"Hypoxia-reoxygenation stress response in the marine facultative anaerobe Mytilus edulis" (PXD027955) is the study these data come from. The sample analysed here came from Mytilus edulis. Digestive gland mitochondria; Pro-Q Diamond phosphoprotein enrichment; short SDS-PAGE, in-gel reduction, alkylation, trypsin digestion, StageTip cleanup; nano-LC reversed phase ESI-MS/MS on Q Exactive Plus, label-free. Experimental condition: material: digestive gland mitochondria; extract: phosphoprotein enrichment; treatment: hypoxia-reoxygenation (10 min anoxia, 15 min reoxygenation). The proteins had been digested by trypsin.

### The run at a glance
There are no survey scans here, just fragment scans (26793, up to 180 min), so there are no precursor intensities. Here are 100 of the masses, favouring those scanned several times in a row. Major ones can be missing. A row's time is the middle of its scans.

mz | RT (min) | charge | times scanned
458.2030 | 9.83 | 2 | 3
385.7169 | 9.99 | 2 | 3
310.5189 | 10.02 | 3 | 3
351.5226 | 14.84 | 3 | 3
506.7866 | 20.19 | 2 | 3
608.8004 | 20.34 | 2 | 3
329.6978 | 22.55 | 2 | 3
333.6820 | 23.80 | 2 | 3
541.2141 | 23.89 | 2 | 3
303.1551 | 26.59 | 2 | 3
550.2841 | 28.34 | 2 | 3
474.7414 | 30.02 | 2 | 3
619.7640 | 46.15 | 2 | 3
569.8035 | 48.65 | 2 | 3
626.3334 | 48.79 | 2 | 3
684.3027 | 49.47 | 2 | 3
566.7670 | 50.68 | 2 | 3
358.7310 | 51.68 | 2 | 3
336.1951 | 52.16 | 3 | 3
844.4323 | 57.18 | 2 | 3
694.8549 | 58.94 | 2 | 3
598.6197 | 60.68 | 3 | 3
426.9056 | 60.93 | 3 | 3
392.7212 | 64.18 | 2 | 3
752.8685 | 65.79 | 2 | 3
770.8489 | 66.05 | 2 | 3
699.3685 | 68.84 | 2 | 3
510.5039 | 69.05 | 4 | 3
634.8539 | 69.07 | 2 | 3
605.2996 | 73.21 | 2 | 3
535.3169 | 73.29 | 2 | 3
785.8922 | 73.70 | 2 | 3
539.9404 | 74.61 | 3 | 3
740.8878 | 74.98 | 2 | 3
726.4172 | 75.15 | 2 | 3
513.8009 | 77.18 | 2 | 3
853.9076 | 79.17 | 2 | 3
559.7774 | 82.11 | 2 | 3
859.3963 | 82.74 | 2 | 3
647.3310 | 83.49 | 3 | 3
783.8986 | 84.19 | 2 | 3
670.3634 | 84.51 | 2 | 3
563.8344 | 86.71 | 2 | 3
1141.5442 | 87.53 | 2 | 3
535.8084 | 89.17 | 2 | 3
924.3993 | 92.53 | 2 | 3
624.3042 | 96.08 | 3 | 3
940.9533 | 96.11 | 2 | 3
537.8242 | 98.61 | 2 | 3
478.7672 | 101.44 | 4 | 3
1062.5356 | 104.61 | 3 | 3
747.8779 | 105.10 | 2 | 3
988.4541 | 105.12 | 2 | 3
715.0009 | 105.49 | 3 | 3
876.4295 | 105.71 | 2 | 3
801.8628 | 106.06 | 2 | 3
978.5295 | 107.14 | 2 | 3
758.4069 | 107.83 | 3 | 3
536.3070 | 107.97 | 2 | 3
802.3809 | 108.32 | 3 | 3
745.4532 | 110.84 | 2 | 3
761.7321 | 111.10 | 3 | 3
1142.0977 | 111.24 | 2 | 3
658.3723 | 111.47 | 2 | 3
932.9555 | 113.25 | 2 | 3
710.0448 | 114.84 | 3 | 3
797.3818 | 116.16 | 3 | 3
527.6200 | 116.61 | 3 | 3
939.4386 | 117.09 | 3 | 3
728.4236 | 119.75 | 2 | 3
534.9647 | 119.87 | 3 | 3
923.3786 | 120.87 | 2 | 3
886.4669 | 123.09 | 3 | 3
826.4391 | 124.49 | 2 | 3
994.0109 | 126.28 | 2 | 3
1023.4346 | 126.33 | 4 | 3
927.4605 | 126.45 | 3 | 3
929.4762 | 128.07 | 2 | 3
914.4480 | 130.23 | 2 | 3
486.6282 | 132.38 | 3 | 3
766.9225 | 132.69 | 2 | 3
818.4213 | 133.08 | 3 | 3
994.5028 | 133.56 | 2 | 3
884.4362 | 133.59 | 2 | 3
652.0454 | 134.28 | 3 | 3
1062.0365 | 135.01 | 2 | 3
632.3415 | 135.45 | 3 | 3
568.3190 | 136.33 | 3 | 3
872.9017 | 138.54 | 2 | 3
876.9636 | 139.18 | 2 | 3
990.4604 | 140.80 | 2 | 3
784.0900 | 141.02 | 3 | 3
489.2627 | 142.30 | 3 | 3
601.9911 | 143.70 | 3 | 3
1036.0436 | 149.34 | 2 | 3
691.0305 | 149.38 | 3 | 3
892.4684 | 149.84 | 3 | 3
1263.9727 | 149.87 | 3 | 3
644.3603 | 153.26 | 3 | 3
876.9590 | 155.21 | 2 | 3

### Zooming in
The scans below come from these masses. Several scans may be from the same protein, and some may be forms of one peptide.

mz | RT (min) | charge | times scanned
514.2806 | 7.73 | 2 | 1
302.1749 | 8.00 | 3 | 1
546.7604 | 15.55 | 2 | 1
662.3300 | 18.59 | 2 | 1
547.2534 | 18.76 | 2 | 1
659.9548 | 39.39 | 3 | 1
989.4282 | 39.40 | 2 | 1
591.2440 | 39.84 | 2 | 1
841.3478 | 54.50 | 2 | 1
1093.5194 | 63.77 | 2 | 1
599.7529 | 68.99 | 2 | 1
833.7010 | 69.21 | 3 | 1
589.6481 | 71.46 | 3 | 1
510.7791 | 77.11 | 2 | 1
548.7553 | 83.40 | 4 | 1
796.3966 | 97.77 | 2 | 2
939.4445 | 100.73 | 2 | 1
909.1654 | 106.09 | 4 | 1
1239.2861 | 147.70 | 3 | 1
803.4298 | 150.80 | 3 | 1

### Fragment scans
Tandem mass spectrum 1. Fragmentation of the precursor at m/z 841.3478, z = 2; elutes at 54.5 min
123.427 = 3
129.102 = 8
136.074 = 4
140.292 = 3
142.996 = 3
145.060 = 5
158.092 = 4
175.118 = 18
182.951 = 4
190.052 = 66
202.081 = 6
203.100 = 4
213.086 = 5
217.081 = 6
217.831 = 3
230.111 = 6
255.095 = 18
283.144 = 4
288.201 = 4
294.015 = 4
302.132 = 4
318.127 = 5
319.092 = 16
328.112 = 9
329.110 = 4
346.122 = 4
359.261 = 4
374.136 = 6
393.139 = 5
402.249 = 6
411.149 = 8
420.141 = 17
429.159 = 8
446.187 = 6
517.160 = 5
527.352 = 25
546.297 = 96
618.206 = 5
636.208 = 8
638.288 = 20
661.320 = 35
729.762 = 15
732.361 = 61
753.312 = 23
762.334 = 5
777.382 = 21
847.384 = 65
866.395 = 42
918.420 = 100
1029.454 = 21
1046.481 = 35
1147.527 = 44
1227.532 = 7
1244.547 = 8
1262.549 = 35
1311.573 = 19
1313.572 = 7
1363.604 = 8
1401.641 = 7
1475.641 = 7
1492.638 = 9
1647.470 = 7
Rank 1: (ac)-M(ox)ETDTQADADGSNLR
Reliability: very strong, 99%
Source protein: Microtubule-associated protein futsch,Electromotor neuron-associated protein 2 (MEDL_48354, A0A8S3TQ29)
What each peak is:
| m/z | ion |
|---|---|
| 175.118 | y1 |
| 288.201 | y2 |
| 402.249 | y3 |
| 546.297 | y5 |
| 661.320 | y6 |
| 732.361 | y7 |
| 847.384 | y8 |
| 918.420 | y9 |
| 1046.481 | y10 |
| 1147.527 | y11 |
| 1262.549 | y12 |
| 1363.604 | y13 |
| 1492.638 | y14 |
| 190.052 | b1 |
| 319.092 | b2 |
| 420.141 | b3 |
| 636.208 | b5 |
| 158.092 | y1-17 |
| 1029.454 | y10-17 |
| 1244.547 | y12-18 |
| 255.095 | b2-64 |
| 517.160 | b4-18 |
| 618.206 | b5-18 |
| 145.060 | GS internal |
| 202.081 | SN internal |
| 217.081 | TD internal |
| 230.111 | TQ internal |
| 318.127 | TDT internal |
| 328.112 | ETD-18 internal |
| 346.122 | ETD internal |
| 446.187 | TDTQ internal |

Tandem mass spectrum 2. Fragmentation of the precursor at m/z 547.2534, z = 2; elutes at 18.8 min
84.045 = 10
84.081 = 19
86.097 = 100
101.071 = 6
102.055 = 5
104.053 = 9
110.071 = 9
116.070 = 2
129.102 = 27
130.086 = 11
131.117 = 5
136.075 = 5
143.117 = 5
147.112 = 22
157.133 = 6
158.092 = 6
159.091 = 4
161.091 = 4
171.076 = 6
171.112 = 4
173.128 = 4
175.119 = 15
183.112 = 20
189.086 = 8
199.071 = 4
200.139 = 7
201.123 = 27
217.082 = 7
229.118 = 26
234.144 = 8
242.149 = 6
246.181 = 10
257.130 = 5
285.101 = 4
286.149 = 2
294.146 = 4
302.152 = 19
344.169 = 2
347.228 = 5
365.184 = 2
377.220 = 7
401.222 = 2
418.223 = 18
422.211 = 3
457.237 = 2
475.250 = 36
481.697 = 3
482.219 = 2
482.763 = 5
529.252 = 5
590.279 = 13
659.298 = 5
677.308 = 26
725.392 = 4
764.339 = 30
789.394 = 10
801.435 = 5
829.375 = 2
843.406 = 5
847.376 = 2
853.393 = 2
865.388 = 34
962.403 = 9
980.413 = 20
Rank 1: LDTSSN(deam)GPSSK
Reliability: very strong, 99%
Source protein: Microtubule-associated protein futsch,Electromotor neuron-associated protein 2 (MEDL_48354, A0A8S3TQ29)
What each peak is:
| m/z | ion |
|---|---|
| 147.112 | y1 |
| 234.144 | y2 |
| 475.250 | y5 |
| 590.279 | y6 |
| 677.308 | y7 |
| 764.339 | y8 |
| 865.388 | y9 |
| 980.413 | y10 |
| 229.118 | b2 |
| 129.102 | y1-18 |
| 130.086 | y1-17 |
| 457.237 | y5-18 |
| 659.298 | y7-18 |
| 847.376 | y9-18 |
| 962.403 | y10-18 |
| 201.123 | a2 |
| 161.091 | TS-28 internal |
| 171.076 | TS-18 internal |
| 189.086 | TS internal |
| 199.071 | DT-18 internal |
| 217.082 | DT internal |
| 84.081 | imm. K-17 |
| 86.097 | imm. L/I |

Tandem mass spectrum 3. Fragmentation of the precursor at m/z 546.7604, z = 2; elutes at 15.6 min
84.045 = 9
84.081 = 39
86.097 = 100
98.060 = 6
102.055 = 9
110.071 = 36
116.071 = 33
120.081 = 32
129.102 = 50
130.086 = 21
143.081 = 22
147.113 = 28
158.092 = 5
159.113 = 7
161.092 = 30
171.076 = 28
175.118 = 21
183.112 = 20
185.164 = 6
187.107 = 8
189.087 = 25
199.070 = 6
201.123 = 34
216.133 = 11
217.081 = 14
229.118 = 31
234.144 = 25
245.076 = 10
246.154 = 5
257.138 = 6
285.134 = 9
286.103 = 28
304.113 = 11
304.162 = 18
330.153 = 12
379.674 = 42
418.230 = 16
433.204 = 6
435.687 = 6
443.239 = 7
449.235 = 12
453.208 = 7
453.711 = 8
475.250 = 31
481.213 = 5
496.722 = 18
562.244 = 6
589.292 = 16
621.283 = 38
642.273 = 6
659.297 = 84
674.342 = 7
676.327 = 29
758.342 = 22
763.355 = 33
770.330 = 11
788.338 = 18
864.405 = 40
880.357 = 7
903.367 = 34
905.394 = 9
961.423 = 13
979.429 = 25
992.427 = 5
Against scan 2, the neutral mass is about 0.99 Da lighter. The peaks in common include scan 2's b2, y1, y2 and y5. Moved by the same mass: that scan's y6 to 589.292, y7 to 676.327, y8 to 763.355, y9 to 864.405, y10 to 979.429.
Rank 1: LDTSSNGPSSK
Reliability: very strong, 99%
Source protein: Microtubule-associated protein futsch,Electromotor neuron-associated protein 2 (MEDL_48354, A0A8S3TQ29)
What each peak is:
| m/z | ion |
|---|---|
| 147.113 | y1 |
| 234.144 | y2 |
| 418.230 | y4 |
| 475.250 | y5 |
| 589.292 | y6 |
| 676.327 | y7 |
| 763.355 | y8 |
| 864.405 | y9 |
| 979.429 | y10 |
| 229.118 | b2 |
| 129.102 | y1-18 |
| 130.086 | y1-17 |
| 216.133 | y2-18 |
| 659.297 | y7-17 |
| 330.153 | y7-17^2 |
| 961.423 | y10-18 |
| 481.213 | y10-18^2 |
| 201.123 | a2 |
| 161.092 | TS-28 internal |
| 171.076 | TS-18 internal |
| 189.087 | TS internal |
| 199.070 | DT-18 internal |
| 217.081 | DT internal |
| 286.103 | DTS-18 internal |
| 304.113 | DTS internal |
| 84.081 | imm. K-17 |
| 86.097 | imm. L/I |

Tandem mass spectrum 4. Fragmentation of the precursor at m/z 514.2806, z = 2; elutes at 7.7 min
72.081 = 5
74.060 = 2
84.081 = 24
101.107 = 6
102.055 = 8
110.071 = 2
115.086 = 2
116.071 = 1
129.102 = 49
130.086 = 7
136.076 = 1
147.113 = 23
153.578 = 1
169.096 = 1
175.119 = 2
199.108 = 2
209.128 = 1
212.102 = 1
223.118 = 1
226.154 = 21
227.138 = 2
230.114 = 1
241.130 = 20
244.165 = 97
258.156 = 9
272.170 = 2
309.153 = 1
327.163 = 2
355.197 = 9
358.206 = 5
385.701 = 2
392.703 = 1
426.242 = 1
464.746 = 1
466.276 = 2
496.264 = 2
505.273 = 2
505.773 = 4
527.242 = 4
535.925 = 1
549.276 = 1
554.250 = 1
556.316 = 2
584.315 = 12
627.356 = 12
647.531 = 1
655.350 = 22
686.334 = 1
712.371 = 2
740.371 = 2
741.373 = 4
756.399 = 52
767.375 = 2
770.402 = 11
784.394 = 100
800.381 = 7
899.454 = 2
Rank 1: TRPASAAEPK
Reliability: very strong, 99%
Source protein: Microtubule-associated protein futsch,Electromotor neuron-associated protein 2 (MEDL_48354, A0A8S3TQ29)
What each peak is:
| m/z | ion |
|---|---|
| 147.113 | y1 |
| 244.165 | y2 |
| 770.402 | y8 |
| 385.701 | y8^2 |
| 258.156 | b2 |
| 426.242 | b4 |
| 584.315 | b6 |
| 655.350 | b7 |
| 784.394 | b8 |
| 392.703 | b8^2 |
| 129.102 | y1-18 |
| 130.086 | y1-17 |
| 226.154 | y2-18 |
| 227.138 | y2-17 |
| 355.197 | y3-18 |
| 241.130 | b2-17 |
| 767.375 | b8-17 |
| 74.060 | a1 |
| 556.316 | a6 |
| 627.356 | a7 |
| 756.399 | a8 |
| 505.273 | precursor-18^2 |
| 169.096 | PA internal |
| 212.102 | ASA-18 internal |
| 230.114 | ASA internal |
| 327.163 | PASA internal |
| 527.242 | PASAAE internal |
| 84.081 | imm. K-17 |
| 101.107 | imm. K |
| 102.055 | imm. E |

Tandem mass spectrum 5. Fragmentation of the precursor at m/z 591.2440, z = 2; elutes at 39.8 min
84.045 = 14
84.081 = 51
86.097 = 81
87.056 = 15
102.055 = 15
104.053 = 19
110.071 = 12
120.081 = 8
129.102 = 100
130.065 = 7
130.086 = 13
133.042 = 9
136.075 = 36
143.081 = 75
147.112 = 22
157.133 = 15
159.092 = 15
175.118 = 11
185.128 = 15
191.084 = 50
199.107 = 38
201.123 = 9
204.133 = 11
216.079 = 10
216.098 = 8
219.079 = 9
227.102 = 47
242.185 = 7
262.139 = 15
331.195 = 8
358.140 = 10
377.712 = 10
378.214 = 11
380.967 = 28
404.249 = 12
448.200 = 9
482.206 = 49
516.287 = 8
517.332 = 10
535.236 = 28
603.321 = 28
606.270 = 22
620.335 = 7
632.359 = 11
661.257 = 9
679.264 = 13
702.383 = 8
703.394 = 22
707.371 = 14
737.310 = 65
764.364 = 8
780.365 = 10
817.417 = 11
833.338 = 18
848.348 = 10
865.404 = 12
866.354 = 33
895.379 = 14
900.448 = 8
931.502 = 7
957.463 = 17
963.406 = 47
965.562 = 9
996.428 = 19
Rank 1: SMPEMASGEDK
Reliability: very strong, 99%
Source protein: PPM1B (MEDL_4561, A0A8S3Q2U8)
What each peak is:
| m/z | ion |
|---|---|
| 147.112 | y1 |
| 262.139 | y2 |
| 448.200 | y4 |
| 535.236 | y5 |
| 606.270 | y6 |
| 737.310 | y7 |
| 866.354 | y8 |
| 963.406 | y9 |
| 482.206 | y9^2 |
| 219.079 | b2 |
| 129.102 | y1-18 |
| 130.086 | y1-17 |
| 848.348 | y8-18 |
| 191.084 | a2 |
| 216.098 | ASG internal |
| 358.140 | MPE internal |
| 84.045 | imm. E-18 |
| 84.081 | imm. K-17 |
| 102.055 | imm. E |
| 104.053 | imm. M |

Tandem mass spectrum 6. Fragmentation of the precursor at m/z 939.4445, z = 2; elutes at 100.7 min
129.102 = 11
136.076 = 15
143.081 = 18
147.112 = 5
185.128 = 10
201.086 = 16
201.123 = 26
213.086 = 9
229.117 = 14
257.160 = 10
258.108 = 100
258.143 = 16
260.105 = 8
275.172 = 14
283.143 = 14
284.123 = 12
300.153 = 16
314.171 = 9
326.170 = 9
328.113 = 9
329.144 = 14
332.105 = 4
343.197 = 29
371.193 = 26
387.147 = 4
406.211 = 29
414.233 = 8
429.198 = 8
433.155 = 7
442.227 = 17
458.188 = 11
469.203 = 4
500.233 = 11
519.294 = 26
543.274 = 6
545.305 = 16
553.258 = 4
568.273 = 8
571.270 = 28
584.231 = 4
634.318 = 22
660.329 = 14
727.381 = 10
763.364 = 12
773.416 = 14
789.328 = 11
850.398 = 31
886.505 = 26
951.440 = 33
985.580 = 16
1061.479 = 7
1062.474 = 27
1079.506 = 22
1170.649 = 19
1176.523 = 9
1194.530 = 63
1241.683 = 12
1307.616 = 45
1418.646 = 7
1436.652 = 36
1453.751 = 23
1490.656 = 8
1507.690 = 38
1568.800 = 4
Rank 1: AADIAELDQTSEDLMQK
Reliability: very strong, 99%
Source protein: Microtubule-associated protein futsch,Electromotor neuron-associated protein 2 (MEDL_48354, A0A8S3TQ29)
What each peak is:
| m/z | ion |
|---|---|
| 147.112 | y1 |
| 275.172 | y2 |
| 406.211 | y3 |
| 519.294 | y4 |
| 634.318 | y5 |
| 763.364 | y6 |
| 850.398 | y7 |
| 951.440 | y8 |
| 1079.506 | y9 |
| 1194.530 | y10 |
| 1307.616 | y11 |
| 1436.652 | y12 |
| 1507.690 | y13 |
| 143.081 | b2 |
| 258.108 | b3 |
| 371.193 | b4 |
| 442.227 | b5 |
| 571.270 | b6 |
| 129.102 | y1-18 |
| 257.160 | y2-18 |
| 258.143 | y2-17 |
| 1062.474 | y9-17 |
| 1176.523 | y10-18 |
| 1418.646 | y12-18 |
| 1490.656 | y13-17 |
| 553.258 | b6-18 |
| 343.197 | a4 |
| 414.233 | a5 |
| 543.274 | a6 |
| 185.128 | IA internal |
| 201.086 | AE internal |
| 201.123 | DI-28 internal |
| 229.117 | DI internal |
| 260.105 | MQ internal |
| 300.153 | ADI internal |
| 314.171 | IAE internal |
| 332.105 | SED internal |
| 429.198 | DIAE internal |
| 433.155 | TSED internal |

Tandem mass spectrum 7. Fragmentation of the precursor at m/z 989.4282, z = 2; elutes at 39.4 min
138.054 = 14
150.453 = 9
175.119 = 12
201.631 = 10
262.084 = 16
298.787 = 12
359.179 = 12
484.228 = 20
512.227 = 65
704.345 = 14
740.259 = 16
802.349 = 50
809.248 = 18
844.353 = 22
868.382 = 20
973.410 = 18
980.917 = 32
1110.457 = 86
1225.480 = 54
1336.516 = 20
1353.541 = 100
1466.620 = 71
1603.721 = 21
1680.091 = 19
Rank 1: C(cam)TIHLQDHETSC(cam)SAYR
Reliability: very strong, 99%
Source protein: Microtubule-associated protein futsch,Electromotor neuron-associated protein 2 (MEDL_48354, A0A8S3TQ29)
What each peak is:
| m/z | ion |
|---|---|
| 175.119 | y1 |
| 844.353 | y7 |
| 973.410 | y8 |
| 1110.457 | y9 |
| 1225.480 | y10 |
| 1353.541 | y11 |
| 1466.620 | y12 |
| 802.349 | y13^2 |
| 262.084 | b2 |
| 512.227 | b4 |
| 868.382 | b7 |
| 1336.516 | y11-17 |
| 484.228 | a4 |
| 980.917 | precursor-17^2 |

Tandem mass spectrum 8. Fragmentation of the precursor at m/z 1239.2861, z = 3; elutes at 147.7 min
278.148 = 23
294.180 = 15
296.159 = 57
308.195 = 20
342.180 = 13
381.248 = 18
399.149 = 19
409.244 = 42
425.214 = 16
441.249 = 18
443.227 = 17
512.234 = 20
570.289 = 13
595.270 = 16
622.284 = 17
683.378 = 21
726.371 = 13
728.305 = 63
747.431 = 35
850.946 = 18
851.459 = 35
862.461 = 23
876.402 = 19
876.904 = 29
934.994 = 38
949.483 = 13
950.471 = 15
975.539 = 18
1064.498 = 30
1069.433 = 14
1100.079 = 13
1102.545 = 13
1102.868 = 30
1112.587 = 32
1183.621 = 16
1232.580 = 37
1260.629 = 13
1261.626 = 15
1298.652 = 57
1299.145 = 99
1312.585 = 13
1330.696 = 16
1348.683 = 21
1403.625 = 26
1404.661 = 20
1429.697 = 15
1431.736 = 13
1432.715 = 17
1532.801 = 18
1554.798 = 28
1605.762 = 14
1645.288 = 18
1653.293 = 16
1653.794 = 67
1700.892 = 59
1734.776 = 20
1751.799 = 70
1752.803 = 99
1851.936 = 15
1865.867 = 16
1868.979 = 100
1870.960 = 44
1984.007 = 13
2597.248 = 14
Rank 1: TPPLPPFTPFYVDLTYIPNHGNPSYSDIEFFK as its M+2 isotope
Reliability: strong, 90%
Source protein: Microtubule-associated protein futsch,Electromotor neuron-associated protein 2 (MEDL_48354, A0A8S3TQ29)
What each peak is:
| m/z | ion |
|---|---|
| 294.180 | y2 |
| 441.249 | y3 |
| 570.289 | y4 |
| 683.378 | y5 |
| 1232.580 | y10 |
| 1751.799 | y15 |
| 876.402 | y15^2 |
| 1653.293 | y28^2 |
| 296.159 | b3 |
| 409.244 | b4 |
| 851.459 | b8 |
| 1734.776 | y15-17 |
| 278.148 | b3-18 |
| 381.248 | a4 |
| 308.195 | PPL internal |
| 342.180 | PPF internal |
| 443.227 | PPFT internal |
| 622.284 | PFYVD internal |
| 876.904 | y15^2+i |
| 1653.794 | y28^2+i |
| 1752.803 | y15+i |

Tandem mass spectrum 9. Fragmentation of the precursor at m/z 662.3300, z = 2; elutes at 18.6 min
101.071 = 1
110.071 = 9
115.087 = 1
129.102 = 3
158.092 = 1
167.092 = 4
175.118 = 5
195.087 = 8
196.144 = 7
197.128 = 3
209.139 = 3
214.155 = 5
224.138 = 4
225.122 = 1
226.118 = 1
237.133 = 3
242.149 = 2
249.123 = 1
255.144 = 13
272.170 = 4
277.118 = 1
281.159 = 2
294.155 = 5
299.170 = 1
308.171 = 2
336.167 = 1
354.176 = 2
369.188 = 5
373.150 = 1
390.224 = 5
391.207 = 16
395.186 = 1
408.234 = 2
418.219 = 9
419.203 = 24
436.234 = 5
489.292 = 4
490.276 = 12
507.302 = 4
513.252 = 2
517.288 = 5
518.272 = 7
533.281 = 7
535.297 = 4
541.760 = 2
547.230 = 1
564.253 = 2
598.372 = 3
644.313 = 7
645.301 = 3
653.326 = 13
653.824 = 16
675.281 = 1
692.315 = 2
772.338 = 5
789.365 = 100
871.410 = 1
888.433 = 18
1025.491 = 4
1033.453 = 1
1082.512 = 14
Rank 1: QLGHVPQQC(cam)TR
Reliability: very strong, 99%
Source protein: Microtubule-associated protein futsch,Electromotor neuron-associated protein 2 (MEDL_48354, A0A8S3TQ29)
What each peak is:
| m/z | ion |
|---|---|
| 175.118 | y1 |
| 564.253 | y4 |
| 692.315 | y5 |
| 789.365 | y6 |
| 395.186 | y6^2 |
| 888.433 | y7 |
| 1025.491 | y8 |
| 513.252 | y8^2 |
| 1082.512 | y9 |
| 541.760 | y9^2 |
| 242.149 | b2 |
| 299.170 | b3 |
| 436.234 | b4 |
| 535.297 | b5 |
| 158.092 | y1-17 |
| 547.230 | y4-17 |
| 675.281 | y5-17 |
| 772.338 | y6-17 |
| 871.410 | y7-17 |
| 224.138 | b2-18 |
| 225.122 | b2-17 |
| 281.159 | b3-18 |
| 418.219 | b4-18 |
| 419.203 | b4-17 |
| 517.288 | b5-18 |
| 518.272 | b5-17 |
| 101.071 | a1 |
| 214.155 | a2 |
| 408.234 | a4 |
| 507.302 | a5 |
| 653.326 | precursor-18^2 |
| 653.824 | precursor-17^2 |
| 167.092 | GH-28 internal |
| 195.087 | GH internal |
| 197.128 | VP internal |
| 209.139 | HV-28 internal |
| 226.118 | PQ internal |
| 237.133 | HV internal |
| 294.155 | GHV internal |
| 308.171 | LGH internal |
| 354.176 | PQQ internal |
| 391.207 | GHVP internal |
| 110.071 | imm. H |

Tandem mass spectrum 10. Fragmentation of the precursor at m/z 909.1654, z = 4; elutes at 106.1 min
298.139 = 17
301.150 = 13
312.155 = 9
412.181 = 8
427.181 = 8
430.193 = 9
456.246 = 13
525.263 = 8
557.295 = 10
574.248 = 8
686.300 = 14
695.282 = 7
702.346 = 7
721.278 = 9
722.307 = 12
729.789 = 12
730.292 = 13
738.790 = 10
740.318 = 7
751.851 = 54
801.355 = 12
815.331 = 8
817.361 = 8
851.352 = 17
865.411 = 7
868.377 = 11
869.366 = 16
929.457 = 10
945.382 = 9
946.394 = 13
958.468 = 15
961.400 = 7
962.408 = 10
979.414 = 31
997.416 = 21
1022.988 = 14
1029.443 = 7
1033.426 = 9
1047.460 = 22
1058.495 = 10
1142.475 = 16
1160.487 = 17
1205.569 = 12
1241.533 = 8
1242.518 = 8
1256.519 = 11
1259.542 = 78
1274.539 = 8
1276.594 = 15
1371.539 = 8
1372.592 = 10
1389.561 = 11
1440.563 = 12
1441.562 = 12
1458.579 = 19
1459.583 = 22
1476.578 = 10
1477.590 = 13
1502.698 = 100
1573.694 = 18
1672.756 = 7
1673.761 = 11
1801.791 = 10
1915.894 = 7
Rank 1: ESLDGTHEQYNDSLEVSNIPEAFEKDETPDPK
Reliability: very strong, 99%
Source protein: Microtubule-associated protein futsch,Electromotor neuron-associated protein 2 (MEDL_48354, A0A8S3TQ29)
What each peak is:
| m/z | ion |
|---|---|
| 456.246 | y4 |
| 557.295 | y5 |
| 801.355 | y7 |
| 929.457 | y8 |
| 1058.495 | y9 |
| 1205.569 | y10 |
| 1276.594 | y11 |
| 1502.698 | y13 |
| 751.851 | y13^2 |
| 865.411 | y15^2 |
| 1915.894 | y17 |
| 958.468 | y17^2 |
| 1022.988 | y18^2 |
| 740.318 | b7 |
| 869.366 | b8 |
| 997.416 | b9 |
| 1160.487 | b10 |
| 1274.539 | b11 |
| 1389.561 | b12 |
| 695.282 | b12^2 |
| 1476.578 | b13 |
| 738.790 | b13^2 |
| 312.155 | b3-18 |
| 427.181 | b4-18 |
| 722.307 | b7-18 |
| 851.352 | b8-18 |
| 979.414 | b9-18 |
| 1142.475 | b10-18 |
| 1256.519 | b11-18 |
| 1371.539 | b12-18 |
| 1458.579 | b13-18 |
| 1459.583 | b13-17 |
| 729.789 | b13-18^2 |
| 730.292 | b13-17^2 |
| 298.139 | PEA internal |
| 301.150 | VSN internal |
| 430.193 | NDSL internal |
| 574.248 | PEAFE internal |
| 702.346 | PEAFEK internal |
| 1477.590 | b13+i |

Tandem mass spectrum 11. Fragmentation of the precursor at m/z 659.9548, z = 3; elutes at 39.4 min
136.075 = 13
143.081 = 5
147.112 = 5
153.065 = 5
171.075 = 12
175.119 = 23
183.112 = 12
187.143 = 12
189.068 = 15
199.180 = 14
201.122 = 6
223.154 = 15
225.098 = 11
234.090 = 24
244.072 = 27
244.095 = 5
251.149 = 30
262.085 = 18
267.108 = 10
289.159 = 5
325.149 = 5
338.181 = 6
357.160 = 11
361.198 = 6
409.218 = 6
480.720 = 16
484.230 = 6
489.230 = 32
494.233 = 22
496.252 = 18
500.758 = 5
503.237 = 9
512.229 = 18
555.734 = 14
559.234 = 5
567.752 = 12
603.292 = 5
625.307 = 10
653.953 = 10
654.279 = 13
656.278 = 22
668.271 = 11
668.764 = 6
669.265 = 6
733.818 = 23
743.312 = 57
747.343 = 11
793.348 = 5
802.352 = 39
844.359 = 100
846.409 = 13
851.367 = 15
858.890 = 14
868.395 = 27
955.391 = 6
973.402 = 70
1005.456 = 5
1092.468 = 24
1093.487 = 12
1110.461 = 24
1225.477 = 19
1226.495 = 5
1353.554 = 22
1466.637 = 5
Same neutral mass as scan 7, at another charge and at about the same time. The peaks in common include that scan's y1, y7, y8, y9, y10, y11, y12 and y13^2.
Rank 1: C(cam)TIHLQDHETSC(cam)SAYR
Reliability: very strong, 99%
Source protein: Microtubule-associated protein futsch,Electromotor neuron-associated protein 2 (MEDL_48354, A0A8S3TQ29)
What each peak is:
| m/z | ion |
|---|---|
| 175.119 | y1 |
| 338.181 | y2 |
| 409.218 | y3 |
| 496.252 | y4 |
| 656.278 | y5 |
| 743.312 | y6 |
| 844.359 | y7 |
| 973.402 | y8 |
| 1110.461 | y9 |
| 555.734 | y9^2 |
| 1225.477 | y10 |
| 1353.554 | y11 |
| 1466.637 | y12 |
| 733.818 | y12^2 |
| 802.352 | y13^2 |
| 858.890 | y14^2 |
| 262.085 | b2 |
| 512.229 | b4 |
| 625.307 | b5 |
| 868.395 | b7 |
| 1005.456 | b8 |
| 503.237 | b8^2 |
| 567.752 | b9^2 |
| 955.391 | y8-18 |
| 668.271 | y11-18^2 |
| 668.764 | y11-17^2 |
| 793.348 | y13-18^2 |
| 244.072 | b2-18 |
| 357.160 | b3-18 |
| 851.367 | b7-17 |
| 559.234 | b9-17^2 |
| 234.090 | a2 |
| 484.230 | a4 |
| 653.953 | precursor-18^3 |
| 654.279 | precursor-17^3 |
| 223.154 | IH-28 internal |
| 251.149 | IH internal |
| 267.108 | HE internal |
| 494.233 | HLQD internal |
| 136.075 | imm. Y |
| 669.265 | y11-17^2+i |

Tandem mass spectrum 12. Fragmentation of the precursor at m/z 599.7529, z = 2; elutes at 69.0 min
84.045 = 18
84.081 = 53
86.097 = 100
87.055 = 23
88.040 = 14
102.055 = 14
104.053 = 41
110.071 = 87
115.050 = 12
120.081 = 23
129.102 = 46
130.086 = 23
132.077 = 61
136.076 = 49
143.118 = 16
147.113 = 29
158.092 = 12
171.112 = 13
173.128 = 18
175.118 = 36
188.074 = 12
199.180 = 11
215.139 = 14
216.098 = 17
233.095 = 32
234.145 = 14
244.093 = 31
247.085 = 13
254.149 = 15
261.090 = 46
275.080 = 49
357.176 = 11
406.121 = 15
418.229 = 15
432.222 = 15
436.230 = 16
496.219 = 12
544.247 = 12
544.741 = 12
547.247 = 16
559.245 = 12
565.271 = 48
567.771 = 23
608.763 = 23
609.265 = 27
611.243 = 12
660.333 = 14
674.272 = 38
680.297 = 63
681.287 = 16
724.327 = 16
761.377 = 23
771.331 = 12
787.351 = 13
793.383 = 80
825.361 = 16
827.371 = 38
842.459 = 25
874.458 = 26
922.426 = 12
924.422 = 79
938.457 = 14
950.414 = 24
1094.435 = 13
Rank 1: NC(cam)MLDENFR
Reliability: very strong, 99%
Source protein: Hepatocyte growth factor receptor (MEDL_10144, A0A8S3QNN8)
What each peak is:
| m/z | ion |
|---|---|
| 175.118 | y1 |
| 436.230 | y3 |
| 565.271 | y4 |
| 680.297 | y5 |
| 793.383 | y6 |
| 924.422 | y7 |
| 275.080 | b2 |
| 406.121 | b3 |
| 158.092 | y1-17 |
| 87.055 | a1 |
| 247.085 | a2 |
| 84.045 | imm. E-18 |
| 86.097 | imm. L/I |
| 88.040 | imm. D |
| 102.055 | imm. E |
| 104.053 | imm. M |
| 120.081 | imm. F |

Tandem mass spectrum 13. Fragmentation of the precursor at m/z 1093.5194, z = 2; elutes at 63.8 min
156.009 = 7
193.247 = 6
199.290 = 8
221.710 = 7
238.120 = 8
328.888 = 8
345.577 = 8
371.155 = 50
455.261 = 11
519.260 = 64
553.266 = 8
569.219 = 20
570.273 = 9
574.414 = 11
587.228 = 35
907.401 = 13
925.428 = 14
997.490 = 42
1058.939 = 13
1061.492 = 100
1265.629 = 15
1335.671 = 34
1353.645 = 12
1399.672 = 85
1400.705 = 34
Rank 1: SIPSADSEPLQPTTQDPM(ox)QK
Reliability: weak, 60%
Source protein: Microtubule-associated protein futsch,Electromotor neuron-associated protein 2 (MEDL_48354, A0A8S3TQ29), if the peptide is right
What each peak is:
| m/z | ion |
|---|---|
| 519.260 | y4 |
| 1061.492 | y9 |
| 1399.672 | y12 |
| 997.490 | b10 |
| 455.261 | y4-64 |
| 553.266 | b6-18 |
| 371.155 | PSAD internal |
| 587.228 | PSADSE internal |

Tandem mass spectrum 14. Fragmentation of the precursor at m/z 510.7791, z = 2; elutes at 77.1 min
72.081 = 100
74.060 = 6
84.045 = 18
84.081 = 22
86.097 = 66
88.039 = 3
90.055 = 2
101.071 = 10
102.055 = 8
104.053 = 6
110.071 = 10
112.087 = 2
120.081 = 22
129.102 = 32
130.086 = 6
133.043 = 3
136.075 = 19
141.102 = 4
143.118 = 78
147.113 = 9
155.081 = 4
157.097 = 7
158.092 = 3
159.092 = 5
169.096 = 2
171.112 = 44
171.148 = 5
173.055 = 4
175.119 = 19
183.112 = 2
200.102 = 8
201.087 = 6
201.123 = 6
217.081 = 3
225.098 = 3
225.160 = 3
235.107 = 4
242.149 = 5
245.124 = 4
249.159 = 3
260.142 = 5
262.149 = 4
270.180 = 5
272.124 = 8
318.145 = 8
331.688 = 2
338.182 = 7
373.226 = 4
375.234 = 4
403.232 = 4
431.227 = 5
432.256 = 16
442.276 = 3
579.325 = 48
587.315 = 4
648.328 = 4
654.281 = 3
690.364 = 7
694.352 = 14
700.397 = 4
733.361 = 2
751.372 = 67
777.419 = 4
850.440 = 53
Rank 1: AVVGDFGLSR
Reliability: very strong, 99%
Source protein: Hepatocyte growth factor receptor (MEDL_10144, A0A8S3QNN8)
What each peak is:
| m/z | ion |
|---|---|
| 175.119 | y1 |
| 262.149 | y2 |
| 375.234 | y3 |
| 432.256 | y4 |
| 579.325 | y5 |
| 694.352 | y6 |
| 751.372 | y7 |
| 850.440 | y8 |
| 171.112 | b2 |
| 270.180 | b3 |
| 158.092 | y1-17 |
| 245.124 | y2-17 |
| 733.361 | y7-18 |
| 143.118 | a2 |
| 129.102 | VG-28 internal |
| 157.097 | VG internal |
| 173.055 | GD internal |
| 183.112 | LS-18 internal |
| 201.123 | LS internal |
| 272.124 | VGD internal |
| 72.081 | imm. V |
| 86.097 | imm. L/I |
| 88.039 | imm. D |
| 112.087 | imm. R-17 |
| 120.081 | imm. F |

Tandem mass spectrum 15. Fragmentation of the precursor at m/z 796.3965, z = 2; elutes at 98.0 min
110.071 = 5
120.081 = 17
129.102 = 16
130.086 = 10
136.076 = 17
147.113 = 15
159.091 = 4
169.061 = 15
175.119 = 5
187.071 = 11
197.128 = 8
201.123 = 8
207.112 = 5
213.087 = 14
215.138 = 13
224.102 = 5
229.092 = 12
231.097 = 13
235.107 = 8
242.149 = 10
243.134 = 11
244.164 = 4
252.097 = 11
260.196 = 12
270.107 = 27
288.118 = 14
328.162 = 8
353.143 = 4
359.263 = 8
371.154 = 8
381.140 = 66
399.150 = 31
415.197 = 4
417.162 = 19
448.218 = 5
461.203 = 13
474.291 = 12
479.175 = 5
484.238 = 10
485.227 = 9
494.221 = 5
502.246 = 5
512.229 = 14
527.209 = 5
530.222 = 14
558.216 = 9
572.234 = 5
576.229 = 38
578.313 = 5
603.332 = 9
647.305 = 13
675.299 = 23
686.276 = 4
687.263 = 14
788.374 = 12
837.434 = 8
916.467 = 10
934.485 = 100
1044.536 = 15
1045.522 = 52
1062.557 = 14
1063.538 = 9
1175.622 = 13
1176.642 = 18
Rank 1: EGTEIQPSFEDVIK
Reliability: very strong, 99%
Source protein: PPM1B (MEDL_4561, A0A8S3Q2U8)
What each peak is:
| m/z | ion |
|---|---|
| 147.113 | y1 |
| 260.196 | y2 |
| 359.263 | y3 |
| 474.291 | y4 |
| 603.332 | y5 |
| 837.434 | y7 |
| 934.485 | y8 |
| 1175.622 | y10 |
| 187.071 | b2 |
| 288.118 | b3 |
| 417.162 | b4 |
| 129.102 | y1-18 |
| 130.086 | y1-17 |
| 916.467 | y8-18 |
| 1044.536 | y9-18 |
| 1045.522 | y9-17 |
| 169.061 | b2-18 |
| 270.107 | b3-18 |
| 399.150 | b4-18 |
| 512.229 | b5-18 |
| 207.112 | SF-28 internal |
| 213.087 | TE-18 internal |
| 215.138 | EI-28 internal |
| 231.097 | TE internal |
| 235.107 | SF internal |
| 242.149 | IQ internal |
| 243.134 | EI internal |
| 461.203 | PSFE internal |
| 479.175 | SFED internal |
| 576.229 | PSFED internal |
| 675.299 | PSFEDV internal |
| 120.081 | imm. F |

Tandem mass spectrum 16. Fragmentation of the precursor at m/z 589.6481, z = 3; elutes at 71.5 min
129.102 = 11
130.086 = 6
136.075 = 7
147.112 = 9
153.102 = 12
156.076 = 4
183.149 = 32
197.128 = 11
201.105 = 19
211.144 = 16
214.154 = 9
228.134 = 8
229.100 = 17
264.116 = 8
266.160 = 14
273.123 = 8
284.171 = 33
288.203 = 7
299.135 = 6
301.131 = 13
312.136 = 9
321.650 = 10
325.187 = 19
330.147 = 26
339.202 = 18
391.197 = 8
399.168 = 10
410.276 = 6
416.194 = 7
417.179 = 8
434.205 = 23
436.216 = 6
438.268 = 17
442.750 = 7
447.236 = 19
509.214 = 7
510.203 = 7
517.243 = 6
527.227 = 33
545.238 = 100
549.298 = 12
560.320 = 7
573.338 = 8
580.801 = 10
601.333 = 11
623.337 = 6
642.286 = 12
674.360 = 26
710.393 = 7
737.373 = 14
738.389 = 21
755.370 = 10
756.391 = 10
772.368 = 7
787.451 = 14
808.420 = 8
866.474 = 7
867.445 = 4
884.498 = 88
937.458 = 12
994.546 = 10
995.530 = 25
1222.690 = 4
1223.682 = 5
Rank 1: PMTSQPLQPINLYHK
Reliability: very strong, 99%
Source protein: Microtubule-associated protein futsch,Electromotor neuron-associated protein 2 (MEDL_48354, A0A8S3TQ29)
What each peak is:
| m/z | ion |
|---|---|
| 147.112 | y1 |
| 284.171 | y2 |
| 447.236 | y3 |
| 560.320 | y4 |
| 674.360 | y5 |
| 787.451 | y6 |
| 884.498 | y7 |
| 442.750 | y7^2 |
| 1222.690 | y10 |
| 229.100 | b2 |
| 330.147 | b3 |
| 417.179 | b4 |
| 545.238 | b5 |
| 642.286 | b6 |
| 755.370 | b7 |
| 129.102 | y1-18 |
| 130.086 | y1-17 |
| 266.160 | y2-18 |
| 995.530 | y8-17 |
| 710.393 | y12-18^2 |
| 312.136 | b3-18 |
| 399.168 | b4-18 |
| 527.227 | b5-18 |
| 201.105 | a2 |
| 517.243 | a5 |
| 183.149 | PL-28 internal |
| 211.144 | PL internal |
| 228.134 | IN internal |
| 301.131 | YH internal |
| 325.187 | PIN internal |
| 339.202 | QPL internal |
| 391.197 | NLY internal |
| 438.268 | PINL internal |
| 601.333 | PINLY internal |
| 738.389 | PINLYH internal |
| 136.075 | imm. Y |

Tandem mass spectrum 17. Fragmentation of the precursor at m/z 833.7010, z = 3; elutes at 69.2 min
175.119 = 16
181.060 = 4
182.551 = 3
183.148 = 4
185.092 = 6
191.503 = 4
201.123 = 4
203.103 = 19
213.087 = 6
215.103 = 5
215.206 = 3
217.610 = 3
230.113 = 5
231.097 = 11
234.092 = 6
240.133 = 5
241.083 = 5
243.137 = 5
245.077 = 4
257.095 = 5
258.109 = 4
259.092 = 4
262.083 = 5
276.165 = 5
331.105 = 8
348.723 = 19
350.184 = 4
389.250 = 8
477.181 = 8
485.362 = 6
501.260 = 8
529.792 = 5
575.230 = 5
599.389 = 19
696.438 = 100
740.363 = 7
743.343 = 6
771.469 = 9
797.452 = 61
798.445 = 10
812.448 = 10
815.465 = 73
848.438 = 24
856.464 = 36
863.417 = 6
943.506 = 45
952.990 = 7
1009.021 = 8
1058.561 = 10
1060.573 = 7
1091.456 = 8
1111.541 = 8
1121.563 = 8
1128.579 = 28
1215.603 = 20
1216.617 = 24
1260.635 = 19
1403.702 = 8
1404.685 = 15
Rank 1: C(cam)TSQQTC(cam)SSGWSGQSC(cam)PPIITR as its M+1 isotope
Reliability: very strong, 98%
Source protein: Hepatocyte growth factor receptor (MEDL_10144, A0A8S3QNN8)
What each peak is:
| m/z | ion |
|---|---|
| 175.119 | y1 |
| 276.165 | y2 |
| 389.250 | y3 |
| 599.389 | y5 |
| 696.438 | y6 |
| 348.723 | y6^2 |
| 856.464 | y7 |
| 943.506 | y8 |
| 1128.579 | y10 |
| 1215.603 | y11 |
| 262.083 | b2 |
| 477.181 | b4 |
| 1111.541 | y10-17 |
| 331.105 | b3-18 |
| 234.092 | a2 |
| 230.113 | QT internal |
| 1216.617 | y11+i |

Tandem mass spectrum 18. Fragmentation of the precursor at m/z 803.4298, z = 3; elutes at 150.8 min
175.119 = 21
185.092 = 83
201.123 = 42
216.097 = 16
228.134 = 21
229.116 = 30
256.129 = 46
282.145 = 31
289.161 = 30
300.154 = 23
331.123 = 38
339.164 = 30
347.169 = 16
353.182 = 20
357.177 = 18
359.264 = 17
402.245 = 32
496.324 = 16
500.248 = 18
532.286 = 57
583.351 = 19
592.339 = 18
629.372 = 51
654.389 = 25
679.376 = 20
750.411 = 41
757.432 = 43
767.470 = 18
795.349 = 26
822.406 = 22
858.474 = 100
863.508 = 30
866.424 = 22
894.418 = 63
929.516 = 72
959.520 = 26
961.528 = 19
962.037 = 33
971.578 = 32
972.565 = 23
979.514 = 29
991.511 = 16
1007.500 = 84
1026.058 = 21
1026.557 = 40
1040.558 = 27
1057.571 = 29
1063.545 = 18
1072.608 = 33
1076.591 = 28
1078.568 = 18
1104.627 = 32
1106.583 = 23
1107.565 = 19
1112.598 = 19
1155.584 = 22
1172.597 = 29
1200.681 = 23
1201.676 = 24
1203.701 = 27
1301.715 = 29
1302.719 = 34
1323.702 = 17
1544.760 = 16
Rank 1: SLDNVHGVLQFTAYIASFINAK
Reliability: strong, 90%
Source protein: Microtubule-associated protein futsch,Electromotor neuron-associated protein 2 (MEDL_48354, A0A8S3TQ29)
What each peak is:
| m/z | ion |
|---|---|
| 592.339 | y5 |
| 679.376 | y6 |
| 750.411 | y7 |
| 863.508 | y8 |
| 1026.557 | y9 |
| 201.123 | b2 |
| 822.406 | b8 |
| 1063.545 | b10 |
| 532.286 | b10^2 |
Further peaks fit a co-eluting peptide: EVAAFAQFGSDLDQATQNLLNR (3+), giving y1 175.119, b2 229.116, y2 289.161, b3 300.154, y3 402.245, y5 629.372, y6 757.432, y7 858.474, y8 929.516, y9 1057.571, y10 1172.597, y14 1544.760

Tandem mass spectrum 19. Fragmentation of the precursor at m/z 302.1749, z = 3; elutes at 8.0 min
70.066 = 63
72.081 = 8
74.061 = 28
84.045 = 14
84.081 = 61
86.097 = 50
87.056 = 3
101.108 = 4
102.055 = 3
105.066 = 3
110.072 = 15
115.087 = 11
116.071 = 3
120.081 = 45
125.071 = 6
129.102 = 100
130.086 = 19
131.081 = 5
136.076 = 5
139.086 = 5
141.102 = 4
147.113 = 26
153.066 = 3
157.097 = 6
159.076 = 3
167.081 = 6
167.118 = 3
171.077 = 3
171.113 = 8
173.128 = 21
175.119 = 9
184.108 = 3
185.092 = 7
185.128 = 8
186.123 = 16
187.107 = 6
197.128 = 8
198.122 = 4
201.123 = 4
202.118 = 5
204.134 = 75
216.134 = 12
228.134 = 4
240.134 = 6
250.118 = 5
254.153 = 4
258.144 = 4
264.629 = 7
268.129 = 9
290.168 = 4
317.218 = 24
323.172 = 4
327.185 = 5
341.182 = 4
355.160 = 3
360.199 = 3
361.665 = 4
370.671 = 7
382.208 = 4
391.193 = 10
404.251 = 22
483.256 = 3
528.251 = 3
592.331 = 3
Rank 1: SKPSTSLGK
Reliability: very strong, 99%
Source protein: Microtubule-associated protein futsch,Electromotor neuron-associated protein 2 (MEDL_48354, A0A8S3TQ29)
What each peak is:
| m/z | ion |
|---|---|
| 147.113 | y1 |
| 74.061 | y1^2 |
| 204.134 | y2 |
| 317.218 | y3 |
| 404.251 | y4 |
| 592.331 | y6 |
| 216.134 | b2 |
| 157.097 | b3^2 |
| 129.102 | y1-18 |
| 130.086 | y1-17 |
| 186.123 | y2-18 |
| 187.107 | y2-17 |
| 198.122 | b2-18 |
| 382.208 | b4-18 |
| 483.256 | b5-18 |
| 167.081 | PS-18 internal |
| 171.113 | LG internal |
| 173.128 | SL-28 internal |
| 185.092 | PS internal |
| 201.123 | SL internal |
| 240.134 | SLG-18 internal |
| 258.144 | SLG internal |
| 70.066 | imm. P |
| 84.081 | imm. K-17 |
| 86.097 | imm. L/I |
| 101.108 | imm. K |

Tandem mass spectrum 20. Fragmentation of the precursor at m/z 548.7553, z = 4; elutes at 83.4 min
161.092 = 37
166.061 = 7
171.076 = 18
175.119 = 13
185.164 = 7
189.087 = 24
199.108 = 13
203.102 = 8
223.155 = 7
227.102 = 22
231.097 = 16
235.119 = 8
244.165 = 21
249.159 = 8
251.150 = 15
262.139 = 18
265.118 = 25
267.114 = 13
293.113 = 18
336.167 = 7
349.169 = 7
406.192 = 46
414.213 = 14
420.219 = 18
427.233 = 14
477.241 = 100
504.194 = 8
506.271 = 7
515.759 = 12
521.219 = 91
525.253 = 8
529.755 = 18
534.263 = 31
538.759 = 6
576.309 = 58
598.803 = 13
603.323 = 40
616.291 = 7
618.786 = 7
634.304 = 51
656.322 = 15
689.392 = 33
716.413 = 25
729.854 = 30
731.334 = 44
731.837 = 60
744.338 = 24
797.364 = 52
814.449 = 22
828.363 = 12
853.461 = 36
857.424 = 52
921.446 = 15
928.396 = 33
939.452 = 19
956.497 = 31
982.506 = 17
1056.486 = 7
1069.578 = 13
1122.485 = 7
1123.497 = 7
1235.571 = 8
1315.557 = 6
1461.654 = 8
Rank 1: STEYIHPEIGHMYLN(deam)GSDK
Reliability: very strong, 99%
Source protein: Microtubule-associated protein futsch,Electromotor neuron-associated protein 2 (MEDL_48354, A0A8S3TQ29)
What each peak is:
| m/z | ion |
|---|---|
| 262.139 | y2 |
| 349.169 | y3 |
| 406.192 | y4 |
| 521.219 | y5 |
| 634.304 | y6 |
| 797.364 | y7 |
| 928.396 | y8 |
| 1122.485 | y10 |
| 1235.571 | y11 |
| 1461.654 | y13 |
| 189.087 | b2 |
| 731.334 | b6 |
| 504.194 | y5-17 |
| 616.291 | y6-18 |
| 171.076 | b2-18 |
| 161.092 | a2 |
| 414.213 | YIH internal |
| 477.241 | IHPE internal |
| 534.263 | PEIGH internal |
| 1123.497 | y10+i |

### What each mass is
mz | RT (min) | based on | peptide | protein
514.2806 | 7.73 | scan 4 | TRPASAAEPK | Microtubule-associated protein futsch,Electromotor neuron-associated protein 2 (A0A8S3TQ29)
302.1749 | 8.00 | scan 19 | SKPSTSLGK | Microtubule-associated protein futsch,Electromotor neuron-associated protein 2 (A0A8S3TQ29)
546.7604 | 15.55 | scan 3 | LDTSSNGPSSK | Microtubule-associated protein futsch,Electromotor neuron-associated protein 2 (A0A8S3TQ29)
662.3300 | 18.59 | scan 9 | QLGHVPQQC(cam)TR | Microtubule-associated protein futsch,Electromotor neuron-associated protein 2 (A0A8S3TQ29)
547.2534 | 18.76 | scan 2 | LDTSSN(deam)GPSSK | Microtubule-associated protein futsch,Electromotor neuron-associated protein 2 (A0A8S3TQ29)
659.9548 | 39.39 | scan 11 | C(cam)TIHLQDHETSC(cam)SAYR | Microtubule-associated protein futsch,Electromotor neuron-associated protein 2 (A0A8S3TQ29)
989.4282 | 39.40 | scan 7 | C(cam)TIHLQDHETSC(cam)SAYR | Microtubule-associated protein futsch,Electromotor neuron-associated protein 2 (A0A8S3TQ29)
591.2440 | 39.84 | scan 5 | SMPEMASGEDK | PPM1B (A0A8S3Q2U8)
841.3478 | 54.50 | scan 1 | (ac)-M(ox)ETDTQADADGSNLR | Microtubule-associated protein futsch,Electromotor neuron-associated protein 2 (A0A8S3TQ29)
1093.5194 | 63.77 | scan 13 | SIPSADSEPLQPTTQDPM(ox)QK (uncertain) | Microtubule-associated protein futsch,Electromotor neuron-associated protein 2 (A0A8S3TQ29), if the peptide is right
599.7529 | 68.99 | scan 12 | NC(cam)MLDENFR | Hepatocyte growth factor receptor (A0A8S3QNN8)
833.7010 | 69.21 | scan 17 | C(cam)TSQQTC(cam)SSGWSGQSC(cam)PPIITR as its M+1 isotope | Hepatocyte growth factor receptor (A0A8S3QNN8)
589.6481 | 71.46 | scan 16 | PMTSQPLQPINLYHK | Microtubule-associated protein futsch,Electromotor neuron-associated protein 2 (A0A8S3TQ29)
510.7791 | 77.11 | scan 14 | AVVGDFGLSR | Hepatocyte growth factor receptor (A0A8S3QNN8)
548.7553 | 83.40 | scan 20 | STEYIHPEIGHMYLN(deam)GSDK | Microtubule-associated protein futsch,Electromotor neuron-associated protein 2 (A0A8S3TQ29)
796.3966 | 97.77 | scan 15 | EGTEIQPSFEDVIK | PPM1B (A0A8S3Q2U8)
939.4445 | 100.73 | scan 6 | AADIAELDQTSEDLMQK | Microtubule-associated protein futsch,Electromotor neuron-associated protein 2 (A0A8S3TQ29)
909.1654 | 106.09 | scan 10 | ESLDGTHEQYNDSLEVSNIPEAFEKDETPDPK | Microtubule-associated protein futsch,Electromotor neuron-associated protein 2 (A0A8S3TQ29)
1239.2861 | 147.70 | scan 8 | TPPLPPFTPFYVDLTYIPNHGNPSYSDIEFFK as its M+2 isotope | Microtubule-associated protein futsch,Electromotor neuron-associated protein 2 (A0A8S3TQ29)
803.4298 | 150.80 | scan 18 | SLDNVHGVLQFTAYIASFINAK | Microtubule-associated protein futsch,Electromotor neuron-associated protein 2 (A0A8S3TQ29)

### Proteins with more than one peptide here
- Scans 1, 2, 3, 4, 6, 7, 8, 9, 10, 11, 16, 18, 19 and 20: 12 peptides of Microtubule-associated protein futsch,Electromotor neuron-associated protein 2 (MEDL_48354, A0A8S3TQ29). These scans cover residues 2-16, 197-218, 306-324, 358-383, 857-873, 1043-1074, 1241-1251, 1257-1275, 1292-1323 and 1395-1410 of its 1413 residues. Scan 13 may belong here too.
- Scans 5 and 15: 2 peptides of PPM1B (MEDL_4561, A0A8S3Q2U8). These scans cover residues 93-106 and 121-131 of its 383 residues.
- Scans 12, 14 and 17: 3 peptides of Hepatocyte growth factor receptor (MEDL_10144, A0A8S3QNN8). These scans cover residues 534-555 and 1244-1262 of its 1426 residues.